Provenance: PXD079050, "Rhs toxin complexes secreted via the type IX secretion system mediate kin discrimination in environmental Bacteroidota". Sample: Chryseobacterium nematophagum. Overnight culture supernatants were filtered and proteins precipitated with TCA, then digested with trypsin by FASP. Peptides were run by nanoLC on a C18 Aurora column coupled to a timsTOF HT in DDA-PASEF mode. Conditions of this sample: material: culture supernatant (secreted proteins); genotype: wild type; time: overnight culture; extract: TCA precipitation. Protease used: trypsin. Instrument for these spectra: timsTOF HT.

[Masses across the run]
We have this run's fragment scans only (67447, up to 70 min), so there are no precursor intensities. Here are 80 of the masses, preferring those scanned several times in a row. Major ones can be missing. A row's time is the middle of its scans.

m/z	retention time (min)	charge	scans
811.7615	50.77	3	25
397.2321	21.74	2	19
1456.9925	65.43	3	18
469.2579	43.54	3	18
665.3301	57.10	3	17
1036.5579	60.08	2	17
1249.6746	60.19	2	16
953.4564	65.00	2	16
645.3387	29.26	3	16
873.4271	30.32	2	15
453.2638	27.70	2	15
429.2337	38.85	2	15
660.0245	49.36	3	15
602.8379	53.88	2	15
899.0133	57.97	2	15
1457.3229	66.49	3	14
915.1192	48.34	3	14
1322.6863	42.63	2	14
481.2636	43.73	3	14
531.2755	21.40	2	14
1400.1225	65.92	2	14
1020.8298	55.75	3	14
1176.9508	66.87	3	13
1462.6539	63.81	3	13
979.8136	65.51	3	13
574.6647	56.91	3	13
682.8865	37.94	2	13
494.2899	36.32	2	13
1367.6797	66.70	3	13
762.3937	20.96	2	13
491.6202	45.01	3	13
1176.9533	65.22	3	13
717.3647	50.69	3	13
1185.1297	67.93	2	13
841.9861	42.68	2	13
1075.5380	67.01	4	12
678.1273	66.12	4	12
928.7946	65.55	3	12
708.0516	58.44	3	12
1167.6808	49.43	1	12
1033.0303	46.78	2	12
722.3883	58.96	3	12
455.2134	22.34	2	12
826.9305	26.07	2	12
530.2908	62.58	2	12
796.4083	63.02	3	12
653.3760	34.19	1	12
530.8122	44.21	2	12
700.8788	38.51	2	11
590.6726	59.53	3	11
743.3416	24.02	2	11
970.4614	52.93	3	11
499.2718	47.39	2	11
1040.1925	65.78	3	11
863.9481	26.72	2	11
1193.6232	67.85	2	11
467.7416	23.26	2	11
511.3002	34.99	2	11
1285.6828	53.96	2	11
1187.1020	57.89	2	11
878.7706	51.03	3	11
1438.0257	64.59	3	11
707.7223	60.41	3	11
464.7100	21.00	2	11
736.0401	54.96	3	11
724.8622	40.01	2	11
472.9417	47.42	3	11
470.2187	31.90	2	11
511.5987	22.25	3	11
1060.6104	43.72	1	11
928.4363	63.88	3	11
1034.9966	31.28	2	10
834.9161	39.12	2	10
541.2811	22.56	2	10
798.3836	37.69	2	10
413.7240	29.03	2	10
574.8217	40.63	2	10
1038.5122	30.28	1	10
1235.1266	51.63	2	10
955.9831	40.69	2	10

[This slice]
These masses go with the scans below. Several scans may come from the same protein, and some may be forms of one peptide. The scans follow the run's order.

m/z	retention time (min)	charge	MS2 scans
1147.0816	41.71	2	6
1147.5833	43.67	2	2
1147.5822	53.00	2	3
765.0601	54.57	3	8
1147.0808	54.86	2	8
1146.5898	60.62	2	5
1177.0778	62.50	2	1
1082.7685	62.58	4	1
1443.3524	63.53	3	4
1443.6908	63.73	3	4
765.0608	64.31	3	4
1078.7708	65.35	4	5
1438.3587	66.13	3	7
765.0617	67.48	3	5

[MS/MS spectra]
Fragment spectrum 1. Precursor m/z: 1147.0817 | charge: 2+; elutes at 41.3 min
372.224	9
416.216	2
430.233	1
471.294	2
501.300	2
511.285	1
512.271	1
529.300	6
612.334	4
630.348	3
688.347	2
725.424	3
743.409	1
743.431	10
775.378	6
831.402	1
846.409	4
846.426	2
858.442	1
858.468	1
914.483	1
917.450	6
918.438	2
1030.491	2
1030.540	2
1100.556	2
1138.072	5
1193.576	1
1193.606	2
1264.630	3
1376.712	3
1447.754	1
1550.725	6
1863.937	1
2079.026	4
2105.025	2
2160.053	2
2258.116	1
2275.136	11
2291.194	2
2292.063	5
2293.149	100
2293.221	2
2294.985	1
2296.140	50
Fragment ions: 372.224: y3 | 471.294: y4 | 688.347: y6 | 775.378: y7 | 846.409: y8 | 917.450: y9 | 1030.540: y10 | 1193.606: y11 | 1264.630: y12 | 1550.725: y15 | 1863.937: y18 | 2079.026: y20 | 430.233: b4 | 529.300: b5 | 630.348: b6 | 743.431: b7 | 858.468: b8 | 1100.556: b11 | 1376.712: b13 | 1447.754: b14 | 511.285: b5-H2O | 512.271: b5-NH3 | 612.334: b6-H2O | 725.424: b7-H2O | 1138.072: precursor-H2O++ | 2293.149: precursor | 416.216: int. TSQV
Proposed peptide: ITSQVTLN[+0.9840]GNAYIAASGC[+57.0215]VPQK (0.90) / ITSQVTLNGN[+0.9840]AYIAASGC[+57.0215]VPQK (0.05)
Source protein: Uncharacterized protein (D1632_05035, A0A3M7LFH3)

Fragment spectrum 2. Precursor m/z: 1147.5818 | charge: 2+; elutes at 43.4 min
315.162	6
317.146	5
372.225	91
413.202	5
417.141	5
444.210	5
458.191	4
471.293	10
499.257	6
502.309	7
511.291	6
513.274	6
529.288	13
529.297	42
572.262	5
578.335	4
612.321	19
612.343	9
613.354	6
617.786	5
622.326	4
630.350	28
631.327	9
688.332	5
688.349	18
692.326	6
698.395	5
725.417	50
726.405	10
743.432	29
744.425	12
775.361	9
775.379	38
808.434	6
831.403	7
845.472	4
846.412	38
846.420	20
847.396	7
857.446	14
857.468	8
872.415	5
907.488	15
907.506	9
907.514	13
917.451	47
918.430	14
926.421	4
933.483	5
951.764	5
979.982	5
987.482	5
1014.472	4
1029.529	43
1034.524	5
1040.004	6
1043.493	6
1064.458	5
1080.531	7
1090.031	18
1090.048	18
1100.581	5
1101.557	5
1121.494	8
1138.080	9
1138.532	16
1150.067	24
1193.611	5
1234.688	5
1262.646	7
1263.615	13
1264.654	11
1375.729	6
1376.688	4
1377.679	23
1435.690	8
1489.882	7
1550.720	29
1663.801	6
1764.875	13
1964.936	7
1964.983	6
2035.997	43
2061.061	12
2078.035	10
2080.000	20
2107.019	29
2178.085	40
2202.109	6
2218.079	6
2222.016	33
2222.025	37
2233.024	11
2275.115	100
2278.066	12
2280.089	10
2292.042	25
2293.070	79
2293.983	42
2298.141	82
Fragment ions: 372.225: y3 | 471.293: y4 | 631.327: y5 | 688.349: y6 | 775.379: y7 | 846.412: y8 | 917.451: y9 | 1193.611: y11 | 1264.654: y12 | 1435.690: y14 | 1550.720: y15 | 1663.801: y16 | 1764.875: y17 | 1040.004: y20++ | 529.297: b5 | 630.350: b6 | 743.432: b7 | 1029.529: b10 | 1263.615: b12 | 1376.688: b13 | 987.482: y19-H2O++ | 413.202: b4-NH3 | 511.291: b5-H2O | 612.343: b6-H2O | 725.417: b7-H2O | 726.405: b7-NH3 | 1138.080: precursor-H2O++ | 317.146: int. TSQ
Proposed peptide: ITSQVTLN[+0.9840]GNAYIAASGC[+57.0215]VPQK as its M+1 isotope (0.90)
Source protein: Uncharacterized protein (D1632_05035, A0A3M7LFH3)

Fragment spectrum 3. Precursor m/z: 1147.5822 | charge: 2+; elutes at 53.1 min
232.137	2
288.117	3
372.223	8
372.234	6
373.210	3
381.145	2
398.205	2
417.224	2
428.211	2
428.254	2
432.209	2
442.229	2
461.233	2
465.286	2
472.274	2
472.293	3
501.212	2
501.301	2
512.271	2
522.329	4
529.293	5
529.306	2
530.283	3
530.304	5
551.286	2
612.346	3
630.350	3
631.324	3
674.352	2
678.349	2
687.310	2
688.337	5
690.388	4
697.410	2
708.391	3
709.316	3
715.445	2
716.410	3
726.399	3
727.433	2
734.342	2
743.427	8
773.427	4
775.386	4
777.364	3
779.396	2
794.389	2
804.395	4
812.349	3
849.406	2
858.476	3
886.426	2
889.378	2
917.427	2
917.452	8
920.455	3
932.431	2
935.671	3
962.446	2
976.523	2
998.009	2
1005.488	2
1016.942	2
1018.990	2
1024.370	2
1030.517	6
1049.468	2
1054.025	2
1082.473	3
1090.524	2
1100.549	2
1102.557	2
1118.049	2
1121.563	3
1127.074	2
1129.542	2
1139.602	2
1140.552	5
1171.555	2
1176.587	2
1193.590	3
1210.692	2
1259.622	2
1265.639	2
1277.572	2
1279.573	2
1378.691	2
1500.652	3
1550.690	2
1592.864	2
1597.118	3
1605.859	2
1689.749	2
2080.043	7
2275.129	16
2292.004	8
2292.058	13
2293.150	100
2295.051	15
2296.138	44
Fragment ions: 372.223: y3 | 631.324: y5 | 688.337: y6 | 775.386: y7 | 917.452: y9 | 1030.517: y10 | 1193.590: y11 | 1378.691: y13 | 1090.524: y21++ | 529.293: b5 | 630.350: b6 | 743.427: b7 | 1100.549: b11 | 1176.587: y11-NH3 | 512.271: b5-NH3 | 612.346: b6-H2O | 726.399: b7-NH3 | 501.301: a5 | 2293.150: precursor
Proposed peptide: ITSQVTLN[+0.9840]GNAYIAASGC[+57.0215]VPQK as its M+1 isotope (0.70)
Source protein: Uncharacterized protein (D1632_05035, A0A3M7LFH3), if the peptide is right

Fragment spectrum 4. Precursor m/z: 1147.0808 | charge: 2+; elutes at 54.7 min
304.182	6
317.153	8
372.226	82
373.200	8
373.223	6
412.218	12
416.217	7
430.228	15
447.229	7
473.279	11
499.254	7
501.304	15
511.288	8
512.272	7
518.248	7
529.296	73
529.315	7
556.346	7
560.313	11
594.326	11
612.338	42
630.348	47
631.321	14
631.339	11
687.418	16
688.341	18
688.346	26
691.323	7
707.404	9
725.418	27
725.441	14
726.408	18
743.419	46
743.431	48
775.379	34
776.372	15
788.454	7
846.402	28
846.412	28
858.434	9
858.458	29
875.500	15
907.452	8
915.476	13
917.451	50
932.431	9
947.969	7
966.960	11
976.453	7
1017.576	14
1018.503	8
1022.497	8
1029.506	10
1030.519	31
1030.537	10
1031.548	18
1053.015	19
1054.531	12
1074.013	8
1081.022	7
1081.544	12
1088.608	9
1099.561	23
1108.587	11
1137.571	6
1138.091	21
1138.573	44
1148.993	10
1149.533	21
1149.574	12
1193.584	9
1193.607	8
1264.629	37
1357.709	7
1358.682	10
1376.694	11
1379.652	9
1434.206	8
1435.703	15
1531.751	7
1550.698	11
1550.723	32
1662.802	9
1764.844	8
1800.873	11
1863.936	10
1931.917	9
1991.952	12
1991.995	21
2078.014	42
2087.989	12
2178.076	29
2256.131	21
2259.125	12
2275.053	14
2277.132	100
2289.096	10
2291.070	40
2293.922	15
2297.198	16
The same precursor as scan 1, but 13 min later. Shared peaks include scan 1's y7, y8, y9, y10, y11, y12, y15 and y18.
Fragment ions: 372.226: y3 | 631.321: y5 | 688.346: y6 | 775.379: y7 | 846.412: y8 | 917.451: y9 | 1030.537: y10 | 1193.607: y11 | 1264.629: y12 | 1435.703: y14 | 1550.723: y15 | 1764.844: y17 | 1863.936: y18 | 1991.995: y19 | 430.228: b4 | 529.296: b5 | 630.348: b6 | 743.431: b7 | 858.458: b8 | 915.476: b9 | 1029.506: b10 | 1376.694: b13 | 1662.802: b17 | 1081.544: y21-H2O++ | 412.218: b4-H2O | 511.288: b5-H2O | 512.272: b5-NH3 | 612.338: b6-H2O | 725.418: b7-H2O | 726.408: b7-NH3 | 1358.682: b13-H2O | 501.304: a5 | 1138.091: precursor-H2O++ | 1138.573: precursor-NH3++ | 416.217: int. TSQV
Proposed peptide: ITSQVTLN[+0.9840]GNAYIAASGC[+57.0215]VPQK (0.99)
Source protein: Uncharacterized protein (D1632_05035, A0A3M7LFH3)

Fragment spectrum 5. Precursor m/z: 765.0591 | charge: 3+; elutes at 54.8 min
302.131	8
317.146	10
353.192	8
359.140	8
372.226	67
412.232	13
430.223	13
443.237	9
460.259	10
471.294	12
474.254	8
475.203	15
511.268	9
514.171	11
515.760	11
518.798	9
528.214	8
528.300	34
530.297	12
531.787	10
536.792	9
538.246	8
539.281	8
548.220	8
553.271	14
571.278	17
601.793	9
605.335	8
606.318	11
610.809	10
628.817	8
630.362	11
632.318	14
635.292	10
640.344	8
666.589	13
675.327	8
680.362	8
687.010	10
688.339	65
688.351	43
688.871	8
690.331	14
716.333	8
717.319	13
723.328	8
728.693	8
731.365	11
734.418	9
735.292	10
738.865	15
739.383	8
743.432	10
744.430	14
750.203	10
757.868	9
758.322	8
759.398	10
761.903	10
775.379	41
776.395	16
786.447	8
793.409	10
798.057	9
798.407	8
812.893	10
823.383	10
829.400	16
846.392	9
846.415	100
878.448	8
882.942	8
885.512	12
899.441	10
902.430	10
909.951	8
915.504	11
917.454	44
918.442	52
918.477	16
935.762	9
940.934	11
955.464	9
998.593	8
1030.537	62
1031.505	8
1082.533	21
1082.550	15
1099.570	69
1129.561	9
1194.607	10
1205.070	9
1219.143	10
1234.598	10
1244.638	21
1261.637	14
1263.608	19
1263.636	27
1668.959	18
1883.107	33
Fragment ions: 372.226: y3 | 471.294: y4 | 688.339: y6 | 775.379: y7 | 846.415: y8 | 917.454: y9 | 1030.537: y10 | 882.942: y17++ | 743.432: b7 | 899.441: y9-H2O | 1031.505: y20-NH3++ | 1082.550: b11-H2O | 317.146: int. TSQ
Proposed peptide: ITSQVTLN[+0.9840]GNAYIAASGC[+57.0215]VPQK (0.40) / ITSQVTLNGN[+0.9840]AYIAASGC[+57.0215]VPQK (0.30) / ITSQVTLNGNAYIAASGC[+57.0215]VPQK as its M+1 isotope (0.10)
Source protein: Uncharacterized protein (D1632_05035, A0A3M7LFH3)

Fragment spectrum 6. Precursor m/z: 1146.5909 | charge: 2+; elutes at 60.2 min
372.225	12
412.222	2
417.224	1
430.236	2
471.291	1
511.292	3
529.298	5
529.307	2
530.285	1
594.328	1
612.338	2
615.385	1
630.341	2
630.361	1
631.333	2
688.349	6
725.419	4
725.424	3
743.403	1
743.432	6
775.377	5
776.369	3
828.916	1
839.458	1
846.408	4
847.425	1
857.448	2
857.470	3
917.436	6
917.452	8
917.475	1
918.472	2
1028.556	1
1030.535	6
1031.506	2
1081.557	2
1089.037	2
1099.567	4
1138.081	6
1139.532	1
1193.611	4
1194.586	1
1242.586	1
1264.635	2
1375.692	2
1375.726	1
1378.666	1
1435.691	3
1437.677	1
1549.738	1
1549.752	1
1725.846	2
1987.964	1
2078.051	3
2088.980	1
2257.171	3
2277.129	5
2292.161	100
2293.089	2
Compared with scan 4, this peptide measures about 0.98 Da lighter. Shared peaks include that scan's y6, y7, y8, y9, y10, y11, y12 and y14. Moved by the same mass: that scan's b8 to 857.470, b13 to 1375.726, y15 to 1549.738.
Fragment ions: 372.225: y3 | 471.291: y4 | 631.333: y5 | 688.349: y6 | 775.377: y7 | 846.408: y8 | 917.452: y9 | 1030.535: y10 | 1193.611: y11 | 1264.635: y12 | 1378.666: y13 | 1435.691: y14 | 1549.738: y15 | 2078.051: y20 | 430.236: b4 | 529.298: b5 | 630.341: b6 | 743.432: b7 | 857.470: b8 | 1028.556: b10 | 1099.567: b11 | 1375.726: b13 | 412.222: b4-H2O | 511.292: b5-H2O | 612.338: b6-H2O | 725.419: b7-H2O | 839.458: b8-H2O | 1081.557: b11-H2O | 1138.081: precursor-NH3++ | 2292.161: precursor
Proposed peptide: ITSQVTLNGNAYIAASGC[+57.0215]VPQK (0.99)
Source protein: Uncharacterized protein (D1632_05035, A0A3M7LFH3)

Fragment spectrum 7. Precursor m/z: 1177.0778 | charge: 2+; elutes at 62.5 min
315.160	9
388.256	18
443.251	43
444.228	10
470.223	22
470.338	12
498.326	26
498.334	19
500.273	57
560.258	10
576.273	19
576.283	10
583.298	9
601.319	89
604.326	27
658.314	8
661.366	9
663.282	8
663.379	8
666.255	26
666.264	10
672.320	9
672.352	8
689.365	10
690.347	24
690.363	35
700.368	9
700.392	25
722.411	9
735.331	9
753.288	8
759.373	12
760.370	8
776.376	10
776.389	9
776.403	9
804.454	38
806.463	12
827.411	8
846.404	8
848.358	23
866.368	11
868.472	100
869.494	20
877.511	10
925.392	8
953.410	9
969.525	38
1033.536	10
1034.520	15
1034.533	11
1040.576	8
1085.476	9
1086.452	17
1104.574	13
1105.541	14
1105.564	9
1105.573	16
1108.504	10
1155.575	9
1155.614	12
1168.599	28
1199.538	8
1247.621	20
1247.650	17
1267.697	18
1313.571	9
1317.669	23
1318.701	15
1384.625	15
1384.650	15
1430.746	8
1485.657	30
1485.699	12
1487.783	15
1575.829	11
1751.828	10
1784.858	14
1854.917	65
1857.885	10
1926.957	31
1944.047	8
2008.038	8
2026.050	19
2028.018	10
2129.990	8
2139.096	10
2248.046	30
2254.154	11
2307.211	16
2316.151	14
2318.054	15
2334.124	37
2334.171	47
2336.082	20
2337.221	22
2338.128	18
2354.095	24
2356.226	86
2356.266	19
Fragment ions: 443.251: y4 | 500.273: y5 | 601.319: y6 | 700.392: y7 | 868.472: y9 | 969.525: y10 | 1040.576: y11 | 1267.697: y13 | 1430.746: y14 | 1487.783: y15 | 666.255: b6 | 753.288: b7 | 866.368: b8 | 1086.452: b10 | 1199.538: b11 | 1313.571: b12 | 1384.625: b13 | 1485.657: b14 | 583.298: y6-H2O | 848.358: b8-H2O
Proposed peptide: MDFSNASLGYLNATPAVTGPVDL (0.99)
Source protein: Uncharacterized protein (D1632_05035, A0A3M7LFH3)

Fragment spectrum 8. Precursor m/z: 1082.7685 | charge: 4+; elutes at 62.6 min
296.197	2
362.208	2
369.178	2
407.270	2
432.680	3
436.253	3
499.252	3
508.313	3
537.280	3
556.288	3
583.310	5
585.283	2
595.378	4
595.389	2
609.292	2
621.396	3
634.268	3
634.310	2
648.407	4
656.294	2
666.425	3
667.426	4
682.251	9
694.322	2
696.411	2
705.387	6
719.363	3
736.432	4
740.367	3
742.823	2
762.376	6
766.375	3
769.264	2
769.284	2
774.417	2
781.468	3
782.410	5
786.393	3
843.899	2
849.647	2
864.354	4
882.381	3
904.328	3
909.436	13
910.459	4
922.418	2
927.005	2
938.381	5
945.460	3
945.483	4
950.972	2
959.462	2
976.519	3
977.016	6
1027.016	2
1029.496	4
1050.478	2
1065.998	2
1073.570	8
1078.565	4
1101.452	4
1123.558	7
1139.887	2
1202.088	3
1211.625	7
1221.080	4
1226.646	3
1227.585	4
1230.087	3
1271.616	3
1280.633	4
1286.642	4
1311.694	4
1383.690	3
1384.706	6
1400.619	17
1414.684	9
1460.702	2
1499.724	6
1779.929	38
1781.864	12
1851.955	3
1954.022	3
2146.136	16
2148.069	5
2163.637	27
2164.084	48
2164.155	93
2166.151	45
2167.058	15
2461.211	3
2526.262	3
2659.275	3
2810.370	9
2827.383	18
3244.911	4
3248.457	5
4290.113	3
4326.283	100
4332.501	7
Fragment ions: 362.208: y3 | 634.310: y6 | 762.376: y7 | 909.436: y8 | 1123.558: y10 | 1286.642: y11 | 1230.087: y22++ | 1280.633: y23++ | 2659.275: y24 | 2827.383: y26 | 682.251: b6 | 769.284: b7 | 882.381: b8 | 1400.619: b13 | 1221.080: y22-H2O++ | 1271.616: y23-H2O++ | 2810.370: y26-NH3 | 864.354: b8-H2O
Proposed peptide: M[+15.9949]DFSNASLGYLNATPAVTGPVDLNFTNTNYTIFQGTNNTK (0.90)
Source protein: Uncharacterized protein (D1632_05035, A0A3M7LFH3)
Likely also present: LVTAPLANGTFNTQDLTLFK [z=2] - 508.313: y4 | 595.378: b6 | 621.396: y5 | 666.425: b7 | 1226.646: y10 | 1384.706: y12 | 1779.929: y16

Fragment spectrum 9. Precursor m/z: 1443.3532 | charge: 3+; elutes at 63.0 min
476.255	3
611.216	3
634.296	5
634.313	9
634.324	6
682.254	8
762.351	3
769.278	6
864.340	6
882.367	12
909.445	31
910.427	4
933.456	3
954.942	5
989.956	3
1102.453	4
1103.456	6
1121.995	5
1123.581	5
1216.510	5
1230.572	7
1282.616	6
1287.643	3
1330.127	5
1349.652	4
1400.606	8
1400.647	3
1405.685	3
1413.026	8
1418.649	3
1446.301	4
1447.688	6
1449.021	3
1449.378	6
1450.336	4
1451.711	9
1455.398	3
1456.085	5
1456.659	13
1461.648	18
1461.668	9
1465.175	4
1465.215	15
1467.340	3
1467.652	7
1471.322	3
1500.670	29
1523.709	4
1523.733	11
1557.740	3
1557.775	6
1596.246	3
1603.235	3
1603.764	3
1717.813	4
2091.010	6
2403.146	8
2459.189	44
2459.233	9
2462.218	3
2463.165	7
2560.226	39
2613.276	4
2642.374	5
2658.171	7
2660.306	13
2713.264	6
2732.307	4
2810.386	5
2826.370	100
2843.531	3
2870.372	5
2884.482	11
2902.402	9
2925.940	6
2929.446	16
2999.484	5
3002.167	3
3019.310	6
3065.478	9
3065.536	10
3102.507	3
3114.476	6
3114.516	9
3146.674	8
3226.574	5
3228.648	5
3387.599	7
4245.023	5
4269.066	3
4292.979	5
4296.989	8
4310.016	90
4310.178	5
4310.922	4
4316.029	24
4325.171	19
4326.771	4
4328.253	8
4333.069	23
The same neutral mass as scan 8, at another charge and at about the same time. Recurring here: scan 8's b6, b7, b8, b13, y6, y8 and y10.
Fragment ions: 476.255: y4 | 634.313: y6 | 909.445: y8 | 1123.581: y10 | 2091.010: y18 | 2459.189: y22 | 2560.226: y23 | 1330.127: y24++ | 2999.484: y28 | 3226.574: y30 | 611.216: b5 | 682.254: b6 | 769.278: b7 | 882.367: b8 | 1102.453: b10 | 1400.606: b13 | 2713.264: b26 | 2810.386: y26-NH3 | 1405.685: y26-NH3++ | 864.340: b8-H2O
Proposed peptide: M[+15.9949]DFSNASLGYLNATPAVTGPVDLNFTNTNYTIFQGTNNTK (0.90)
Source protein: Uncharacterized protein (D1632_05035, A0A3M7LFH3)

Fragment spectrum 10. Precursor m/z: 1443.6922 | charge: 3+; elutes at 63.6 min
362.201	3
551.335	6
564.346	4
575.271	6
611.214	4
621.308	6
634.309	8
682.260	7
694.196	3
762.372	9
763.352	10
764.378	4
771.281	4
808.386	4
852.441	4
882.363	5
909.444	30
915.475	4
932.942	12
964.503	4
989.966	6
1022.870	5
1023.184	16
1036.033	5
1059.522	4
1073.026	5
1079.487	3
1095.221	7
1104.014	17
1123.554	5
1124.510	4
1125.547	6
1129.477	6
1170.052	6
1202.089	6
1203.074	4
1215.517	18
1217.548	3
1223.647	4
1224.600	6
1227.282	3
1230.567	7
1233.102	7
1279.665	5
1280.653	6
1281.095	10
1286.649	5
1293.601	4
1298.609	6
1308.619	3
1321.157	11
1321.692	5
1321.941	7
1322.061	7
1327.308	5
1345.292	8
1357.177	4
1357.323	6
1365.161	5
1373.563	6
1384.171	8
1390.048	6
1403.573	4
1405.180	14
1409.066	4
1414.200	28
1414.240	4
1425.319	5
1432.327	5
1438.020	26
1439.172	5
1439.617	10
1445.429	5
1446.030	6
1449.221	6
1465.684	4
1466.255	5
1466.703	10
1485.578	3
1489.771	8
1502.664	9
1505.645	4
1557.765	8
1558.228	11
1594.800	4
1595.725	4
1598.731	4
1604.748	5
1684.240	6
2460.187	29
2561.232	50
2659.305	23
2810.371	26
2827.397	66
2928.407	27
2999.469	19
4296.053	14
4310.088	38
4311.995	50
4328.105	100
Fragment ions: 362.201: y3 | 634.309: y6 | 762.372: y7 | 909.444: y8 | 1123.554: y10 | 1286.649: y11 | 808.386: y14++ | 2659.305: y24 | 2827.397: y26 | 1414.200: y26++ | 2928.407: y27 | 2999.469: y28 | 1557.765: y29++ | 611.214: b5 | 682.260: b6 | 882.363: b8 | 1215.517: b11 | 1502.664: b14 | 1598.731: y14-NH3 | 1321.157: y24-H2O++ | 1357.177: y25-NH3++ | 2810.371: y26-NH3 | 1405.180: y26-H2O++ | 1438.020: precursor-NH3+++
Proposed peptide: M[+15.9949]DFSNASLGYLN[+0.9840]ATPAVTGPVDLNFTNTNYTIFQGTNNTK (0.35) / M[+15.9949]DFSNASLGYLNATPAVTGPVDLNFTN[+0.9840]TNYTIFQGTNNTK (0.15) / M[+15.9949]DFSNASLGYLNATPAVTGPVDLNFTNTN[+0.9840]YTIFQGTNNTK (0.15) / M[+15.9949]DFSNASLGYLNATPAVTGPVDLNFTNTNYTIFQGTNNTK as its M+1 isotope (0.15)
Source protein: Uncharacterized protein (D1632_05035, A0A3M7LFH3), if the peptide is right

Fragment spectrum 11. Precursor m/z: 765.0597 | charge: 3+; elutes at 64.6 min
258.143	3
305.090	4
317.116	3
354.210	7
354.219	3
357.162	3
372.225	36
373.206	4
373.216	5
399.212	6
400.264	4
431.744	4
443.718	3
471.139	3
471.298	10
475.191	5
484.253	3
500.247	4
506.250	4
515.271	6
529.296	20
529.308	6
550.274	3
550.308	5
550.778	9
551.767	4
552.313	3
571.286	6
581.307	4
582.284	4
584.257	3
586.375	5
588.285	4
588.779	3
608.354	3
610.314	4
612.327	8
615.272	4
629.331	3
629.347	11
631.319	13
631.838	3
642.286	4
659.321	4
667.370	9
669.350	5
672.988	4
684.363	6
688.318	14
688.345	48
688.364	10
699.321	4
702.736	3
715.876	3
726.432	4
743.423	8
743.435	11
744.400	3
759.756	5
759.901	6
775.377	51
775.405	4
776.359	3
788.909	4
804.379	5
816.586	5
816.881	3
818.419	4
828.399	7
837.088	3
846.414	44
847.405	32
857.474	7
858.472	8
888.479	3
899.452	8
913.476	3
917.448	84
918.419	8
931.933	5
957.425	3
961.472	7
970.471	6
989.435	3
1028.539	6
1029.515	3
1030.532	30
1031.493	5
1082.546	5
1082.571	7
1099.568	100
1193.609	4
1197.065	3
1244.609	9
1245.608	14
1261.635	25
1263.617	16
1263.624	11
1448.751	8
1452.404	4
Fragment ions: 372.225: y3 | 471.298: y4 | 631.319: y5 | 688.345: y6 | 775.377: y7 | 846.414: y8 | 917.448: y9 | 1030.532: y10 | 1193.609: y11 | 529.296: b5 | 743.435: b7 | 857.474: b8 | 1028.539: b10 | 1099.568: b11 | 258.143: y2-NH3 | 828.399: y8-H2O | 899.452: y9-H2O | 588.779: y11-NH3++ | 612.327: b6-H2O | 1082.546: b11-NH3 | 1244.609: b12-H2O | 1245.608: b12-NH3 | 305.090: int. SGC[+57.0215] | 357.162: int. C[+57.0215]VP | 858.472: b8 isotope
Proposed peptide: ITSQVTLNGNAYIAASGC[+57.0215]VPQK as its M+1 isotope (0.75) / ITSQVTLNGN[+0.9840]AYIAASGC[+57.0215]VPQK (0.05) / ITSQVTLN[+0.9840]GNAYIAASGC[+57.0215]VPQK (0.05)
Source protein: Uncharacterized protein (D1632_05035, A0A3M7LFH3)

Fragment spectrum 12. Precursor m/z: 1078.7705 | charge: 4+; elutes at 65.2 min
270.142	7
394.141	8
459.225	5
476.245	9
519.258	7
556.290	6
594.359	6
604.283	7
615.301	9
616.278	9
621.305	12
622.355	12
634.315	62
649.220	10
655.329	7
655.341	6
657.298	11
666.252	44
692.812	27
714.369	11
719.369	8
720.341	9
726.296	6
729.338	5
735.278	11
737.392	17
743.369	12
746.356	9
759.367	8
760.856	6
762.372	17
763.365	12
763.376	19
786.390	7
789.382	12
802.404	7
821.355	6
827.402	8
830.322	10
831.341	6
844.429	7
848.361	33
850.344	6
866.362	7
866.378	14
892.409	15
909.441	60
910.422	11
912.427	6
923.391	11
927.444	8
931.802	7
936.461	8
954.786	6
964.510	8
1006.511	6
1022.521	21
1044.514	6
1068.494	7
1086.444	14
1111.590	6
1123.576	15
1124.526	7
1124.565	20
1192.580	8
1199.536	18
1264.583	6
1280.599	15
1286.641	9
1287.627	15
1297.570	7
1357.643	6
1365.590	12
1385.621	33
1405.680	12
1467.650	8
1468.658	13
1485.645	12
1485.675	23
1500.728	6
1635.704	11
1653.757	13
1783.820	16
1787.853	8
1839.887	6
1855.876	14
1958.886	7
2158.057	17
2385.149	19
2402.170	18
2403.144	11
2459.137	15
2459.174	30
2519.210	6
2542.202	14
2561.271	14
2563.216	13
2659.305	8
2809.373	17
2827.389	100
Against scan 9, this peptide measures about 15.98 Da lighter. Recurring here: that scan's y4, y6, y8, y10 and y22. Shifted by that mass: that scan's b8 to 866.378, b10 to 1086.444.
Fragment ions: 476.245: y4 | 634.315: y6 | 762.372: y7 | 909.441: y8 | 1022.521: y9 | 1123.576: y10 | 1286.641: y11 | 2402.170: y21 | 2459.174: y22 | 1280.599: y23++ | 2659.305: y24 | 2827.389: y26 | 394.141: b3 | 666.252: b6 | 866.378: b8 | 923.391: b9 | 1086.444: b10 | 1199.536: b11 | 1485.675: b14 | 1653.757: b16 | 459.225: y4-NH3 | 892.409: y8-NH3 | 2385.149: y21-NH3 | 1192.580: y21-H2O++ | 2542.202: y23-H2O | 2809.373: y26-H2O | 1405.680: y26-NH3++ | 649.220: b6-NH3 | 735.278: b7-H2O | 848.361: b8-H2O | 1467.650: b14-H2O | 1468.658: b14-NH3 | 270.142: int. ATP
Proposed peptide: MDFSNASLGYLNATPAVTGPVDLNFTNTNYTIFQGTNNTK (0.90)
Source protein: Uncharacterized protein (D1632_05035, A0A3M7LFH3)

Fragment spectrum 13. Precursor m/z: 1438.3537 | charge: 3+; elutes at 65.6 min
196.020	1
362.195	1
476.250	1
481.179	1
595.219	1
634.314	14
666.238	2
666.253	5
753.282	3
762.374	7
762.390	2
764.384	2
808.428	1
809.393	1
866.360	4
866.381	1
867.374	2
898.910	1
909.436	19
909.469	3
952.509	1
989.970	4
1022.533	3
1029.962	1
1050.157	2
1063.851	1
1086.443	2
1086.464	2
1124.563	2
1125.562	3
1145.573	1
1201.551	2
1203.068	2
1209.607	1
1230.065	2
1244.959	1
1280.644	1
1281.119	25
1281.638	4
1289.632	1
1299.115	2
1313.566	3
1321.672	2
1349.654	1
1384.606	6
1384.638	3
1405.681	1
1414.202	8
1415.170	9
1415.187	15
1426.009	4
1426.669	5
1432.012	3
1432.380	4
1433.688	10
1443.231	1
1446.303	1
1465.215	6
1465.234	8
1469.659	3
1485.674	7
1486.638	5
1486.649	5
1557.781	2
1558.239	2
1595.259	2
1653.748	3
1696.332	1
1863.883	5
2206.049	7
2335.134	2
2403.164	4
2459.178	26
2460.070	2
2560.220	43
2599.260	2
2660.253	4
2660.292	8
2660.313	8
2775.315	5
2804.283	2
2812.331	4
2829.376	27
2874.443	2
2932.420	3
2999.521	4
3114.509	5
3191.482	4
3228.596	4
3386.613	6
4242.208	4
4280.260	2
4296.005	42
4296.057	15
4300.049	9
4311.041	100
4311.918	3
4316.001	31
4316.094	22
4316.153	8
Fragment ions: 476.250: y4 | 634.314: y6 | 762.374: y7 | 909.436: y8 | 1022.533: y9 | 1863.883: y16 | 2206.049: y19 | 2459.178: y22 | 2560.220: y23 | 1280.644: y23++ | 1414.202: y26++ | 2999.521: y28 | 481.179: b4 | 595.219: b5 | 666.253: b6 | 753.282: b7 | 866.381: b8 | 1086.464: b10 | 1313.566: b12 | 1384.606: b13 | 1485.674: b14 | 1653.748: b16 | 2335.134: b23 | 1405.681: y26-NH3++ | 3386.613: b32-NH3 | 1432.012: precursor-H2O+++
Proposed peptide: MDFSNASLGYLNATPAVTGPVDLNFTNTNYTIFQGTNNTK as its M+1 isotope (0.35) / MDFSNASLGYLNATPAVTGPVDLN[+0.9840]FTNTNYTIFQGTNNTK (0.25)
Source protein: Uncharacterized protein (D1632_05035, A0A3M7LFH3), if the peptide is right

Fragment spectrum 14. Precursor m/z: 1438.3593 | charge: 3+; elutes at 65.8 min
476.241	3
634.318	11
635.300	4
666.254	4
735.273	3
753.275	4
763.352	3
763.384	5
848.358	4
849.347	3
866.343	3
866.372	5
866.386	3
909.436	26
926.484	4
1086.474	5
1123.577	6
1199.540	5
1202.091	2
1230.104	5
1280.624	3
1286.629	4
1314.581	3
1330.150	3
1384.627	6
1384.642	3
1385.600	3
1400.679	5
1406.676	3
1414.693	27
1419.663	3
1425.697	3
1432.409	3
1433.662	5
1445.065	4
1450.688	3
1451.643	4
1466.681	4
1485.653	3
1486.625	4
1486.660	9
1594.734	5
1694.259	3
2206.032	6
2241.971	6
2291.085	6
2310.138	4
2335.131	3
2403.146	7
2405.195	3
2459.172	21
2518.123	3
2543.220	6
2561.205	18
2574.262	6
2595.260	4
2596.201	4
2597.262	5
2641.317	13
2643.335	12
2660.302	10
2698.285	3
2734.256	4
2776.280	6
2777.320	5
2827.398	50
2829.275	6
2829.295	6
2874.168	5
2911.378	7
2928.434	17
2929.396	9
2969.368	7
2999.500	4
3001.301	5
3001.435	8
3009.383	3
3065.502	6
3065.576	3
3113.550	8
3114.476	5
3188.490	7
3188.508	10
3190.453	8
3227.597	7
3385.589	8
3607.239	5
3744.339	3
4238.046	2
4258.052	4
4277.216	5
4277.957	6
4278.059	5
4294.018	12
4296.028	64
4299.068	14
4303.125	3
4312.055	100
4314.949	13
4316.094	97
Against scan 12, this peptide measures about 1.00 Da heavier. Shared peaks include that scan's y4, y6, y8, y10, y11, y22, y23++ and y26. Moved by the same mass: scan 12's b14 to 1486.660.
Fragment ions: 476.241: y4 | 634.318: y6 | 909.436: y8 | 1123.577: y10 | 1286.629: y11 | 1400.679: y12 | 2206.032: y19 | 2459.172: y22 | 1230.104: y22++ | 1280.624: y23++ | 1330.150: y24++ | 2827.398: y26 | 2928.434: y27 | 2999.500: y28 | 3114.476: y29 | 3227.597: y30 | 666.254: b6 | 753.275: b7 | 866.372: b8 | 1086.474: b10 | 1199.540: b11 | 1314.581: b12 | 1385.600: b13 | 1486.660: b14 | 2597.262: b25 | 2698.285: b26 | 3190.453: b30 | 635.300: y11-NH3++ | 2543.220: y23-NH3 | 2641.317: y24-H2O | 2911.378: y27-NH3 | 735.273: b7-H2O | 848.358: b8-H2O | 849.347: b8-NH3 | 3009.383: b29-H2O
Proposed peptide: MDFSNASLGYLN[+0.9840]ATPAVTGPVDLNFTNTNYTIFQGTNNTK (0.60) / MDFSNASLGYLNATPAVTGPVDLNFTNTNYTIFQGTNNTK as its M+1 isotope (0.35)
Source protein: Uncharacterized protein (D1632_05035, A0A3M7LFH3)

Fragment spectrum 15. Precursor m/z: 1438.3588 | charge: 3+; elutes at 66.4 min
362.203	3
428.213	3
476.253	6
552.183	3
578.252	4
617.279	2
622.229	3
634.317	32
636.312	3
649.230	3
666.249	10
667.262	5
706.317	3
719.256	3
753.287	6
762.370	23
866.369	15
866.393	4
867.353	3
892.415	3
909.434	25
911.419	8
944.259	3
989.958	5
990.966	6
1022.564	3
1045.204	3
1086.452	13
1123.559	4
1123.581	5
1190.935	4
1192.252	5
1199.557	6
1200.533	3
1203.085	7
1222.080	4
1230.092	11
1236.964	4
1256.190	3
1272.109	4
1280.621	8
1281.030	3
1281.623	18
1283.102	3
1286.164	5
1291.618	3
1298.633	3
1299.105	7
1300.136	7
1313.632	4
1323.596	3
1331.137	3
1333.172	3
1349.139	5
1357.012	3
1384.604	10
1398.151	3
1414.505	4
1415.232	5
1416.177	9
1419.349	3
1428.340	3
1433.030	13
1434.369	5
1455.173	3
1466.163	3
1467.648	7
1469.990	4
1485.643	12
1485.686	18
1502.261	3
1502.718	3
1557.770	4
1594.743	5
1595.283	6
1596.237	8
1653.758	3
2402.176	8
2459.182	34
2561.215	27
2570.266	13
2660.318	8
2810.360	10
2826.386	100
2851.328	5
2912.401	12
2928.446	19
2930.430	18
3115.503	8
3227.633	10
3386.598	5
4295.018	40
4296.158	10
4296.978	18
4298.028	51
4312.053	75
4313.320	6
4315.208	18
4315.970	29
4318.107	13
Fragment ions: 362.203: y3 | 476.253: y4 | 634.317: y6 | 762.370: y7 | 909.434: y8 | 1123.581: y10 | 2402.176: y21 | 2459.182: y22 | 1230.092: y22++ | 1280.621: y23++ | 2928.446: y27 | 666.249: b6 | 753.287: b7 | 866.369: b8 | 1086.452: b10 | 1199.557: b11 | 1384.604: b13 | 1485.686: b14 | 1653.758: b16 | 2912.401: b28 | 617.279: y6-NH3 | 892.415: y8-NH3 | 1272.109: y23-NH3++ | 2810.360: y26-NH3 | 649.230: b6-NH3 | 1467.648: b14-H2O | 3386.598: b32-NH3 | 4312.053: precursor
Proposed peptide: MDFSNASLGYLNATPAVTGPVDLNFTNTNYTIFQGTNNTK as its M+1 isotope (0.80)
Source protein: Uncharacterized protein (D1632_05035, A0A3M7LFH3), if the peptide is right

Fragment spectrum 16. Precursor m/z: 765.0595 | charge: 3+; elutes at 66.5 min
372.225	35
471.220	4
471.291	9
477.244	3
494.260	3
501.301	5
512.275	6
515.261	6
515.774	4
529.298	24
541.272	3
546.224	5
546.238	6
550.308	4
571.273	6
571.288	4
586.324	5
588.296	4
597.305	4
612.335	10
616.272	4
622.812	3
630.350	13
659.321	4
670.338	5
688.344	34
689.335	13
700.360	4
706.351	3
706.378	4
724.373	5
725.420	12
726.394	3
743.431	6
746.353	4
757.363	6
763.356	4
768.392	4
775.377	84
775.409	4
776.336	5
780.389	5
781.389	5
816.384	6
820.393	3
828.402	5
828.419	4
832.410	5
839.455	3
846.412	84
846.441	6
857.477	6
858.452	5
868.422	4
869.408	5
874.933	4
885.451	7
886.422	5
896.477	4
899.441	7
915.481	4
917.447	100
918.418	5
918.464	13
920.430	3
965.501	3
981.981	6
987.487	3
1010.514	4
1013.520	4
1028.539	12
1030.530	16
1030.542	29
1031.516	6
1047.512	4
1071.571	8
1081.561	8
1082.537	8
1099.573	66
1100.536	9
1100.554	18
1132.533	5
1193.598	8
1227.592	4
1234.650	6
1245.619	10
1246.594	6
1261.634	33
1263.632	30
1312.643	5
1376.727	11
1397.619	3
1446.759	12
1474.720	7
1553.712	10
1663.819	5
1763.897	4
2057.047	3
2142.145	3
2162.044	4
The same neutral mass as scan 1, in a different charge state, but 25 min later. Shared peaks include that scan's y3, y4, y6, y7, y8, y9, y10 and y11.
Fragment ions: 372.225: y3 | 471.291: y4 | 688.344: y6 | 775.377: y7 | 846.412: y8 | 917.447: y9 | 1030.530: y10 | 515.774: y10++ | 1193.598: y11 | 597.305: y11++ | 1663.819: y16 | 832.410: y16++ | 529.298: b5 | 630.350: b6 | 743.431: b7 | 858.452: b8 | 915.481: b9 | 1100.554: b11 | 1263.632: b12 | 1376.727: b13 | 757.363: y7-H2O | 828.402: y8-H2O | 899.441: y9-H2O | 1013.520: y10-NH3 | 588.296: y11-H2O++ | 987.487: y19-H2O++ | 1031.516: y20-NH3++ | 2162.044: y21-H2O | 512.275: b5-NH3 | 612.335: b6-H2O | 725.420: b7-H2O | 726.394: b7-NH3 | 1082.537: b11-H2O | 1245.619: b12-H2O | 1246.594: b12-NH3 | 501.301: a5
Proposed peptide: ITSQVTLN[+0.9840]GNAYIAASGC[+57.0215]VPQK (0.75) / ITSQVTLNGN[+0.9840]AYIAASGC[+57.0215]VPQK (0.10)
Source protein: Uncharacterized protein (D1632_05035, A0A3M7LFH3)

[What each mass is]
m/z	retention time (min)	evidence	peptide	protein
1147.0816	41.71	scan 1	ITSQVTLN[+0.9840]GNAYIAASGC[+57.0215]VPQK (site uncertain)	Uncharacterized protein (A0A3M7LFH3)
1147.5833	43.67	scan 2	ITSQVTLN[+0.9840]GNAYIAASGC[+57.0215]VPQK as its M+1 isotope	Uncharacterized protein (A0A3M7LFH3)
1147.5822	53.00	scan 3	ITSQVTLN[+0.9840]GNAYIAASGC[+57.0215]VPQK as its M+1 isotope (uncertain)	Uncharacterized protein (A0A3M7LFH3), if the peptide is right
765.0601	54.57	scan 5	ITSQVTLN[+0.9840]GNAYIAASGC[+57.0215]VPQK (modification uncertain)	Uncharacterized protein (A0A3M7LFH3)
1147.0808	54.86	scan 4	ITSQVTLN[+0.9840]GNAYIAASGC[+57.0215]VPQK	Uncharacterized protein (A0A3M7LFH3)
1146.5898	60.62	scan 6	ITSQVTLNGNAYIAASGC[+57.0215]VPQK	Uncharacterized protein (A0A3M7LFH3)
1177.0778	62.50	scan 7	MDFSNASLGYLNATPAVTGPVDL	Uncharacterized protein (A0A3M7LFH3)
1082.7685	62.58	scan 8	M[+15.9949]DFSNASLGYLNATPAVTGPVDLNFTNTNYTIFQGTNNTK	Uncharacterized protein (A0A3M7LFH3)
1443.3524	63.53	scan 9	M[+15.9949]DFSNASLGYLNATPAVTGPVDLNFTNTNYTIFQGTNNTK	Uncharacterized protein (A0A3M7LFH3)
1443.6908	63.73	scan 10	M[+15.9949]DFSNASLGYLN[+0.9840]ATPAVTGPVDLNFTNTNYTIFQGTNNTK (only a guess)	Uncharacterized protein (A0A3M7LFH3), if the peptide is right
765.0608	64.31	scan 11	ITSQVTLNGNAYIAASGC[+57.0215]VPQK as its M+1 isotope (modification uncertain)	Uncharacterized protein (A0A3M7LFH3)
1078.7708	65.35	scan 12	MDFSNASLGYLNATPAVTGPVDLNFTNTNYTIFQGTNNTK	Uncharacterized protein (A0A3M7LFH3)
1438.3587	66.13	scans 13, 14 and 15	MDFSNASLGYLNATPAVTGPVDLNFTNTNYTIFQGTNNTK as its M+1 isotope (uncertain)	Uncharacterized protein (A0A3M7LFH3), if the peptide is right
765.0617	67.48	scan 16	ITSQVTLN[+0.9840]GNAYIAASGC[+57.0215]VPQK (site uncertain)	Uncharacterized protein (A0A3M7LFH3)

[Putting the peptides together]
- Scans 1, 2, 4, 5, 6, 7, 8, 9, 11, 12, 14 and 16: 3 peptides of Uncharacterized protein (D1632_05035, A0A3M7LFH3). These scans cover residues 332-393 of its 733 residues. Scans 3, 10, 13 and 15 may belong here too.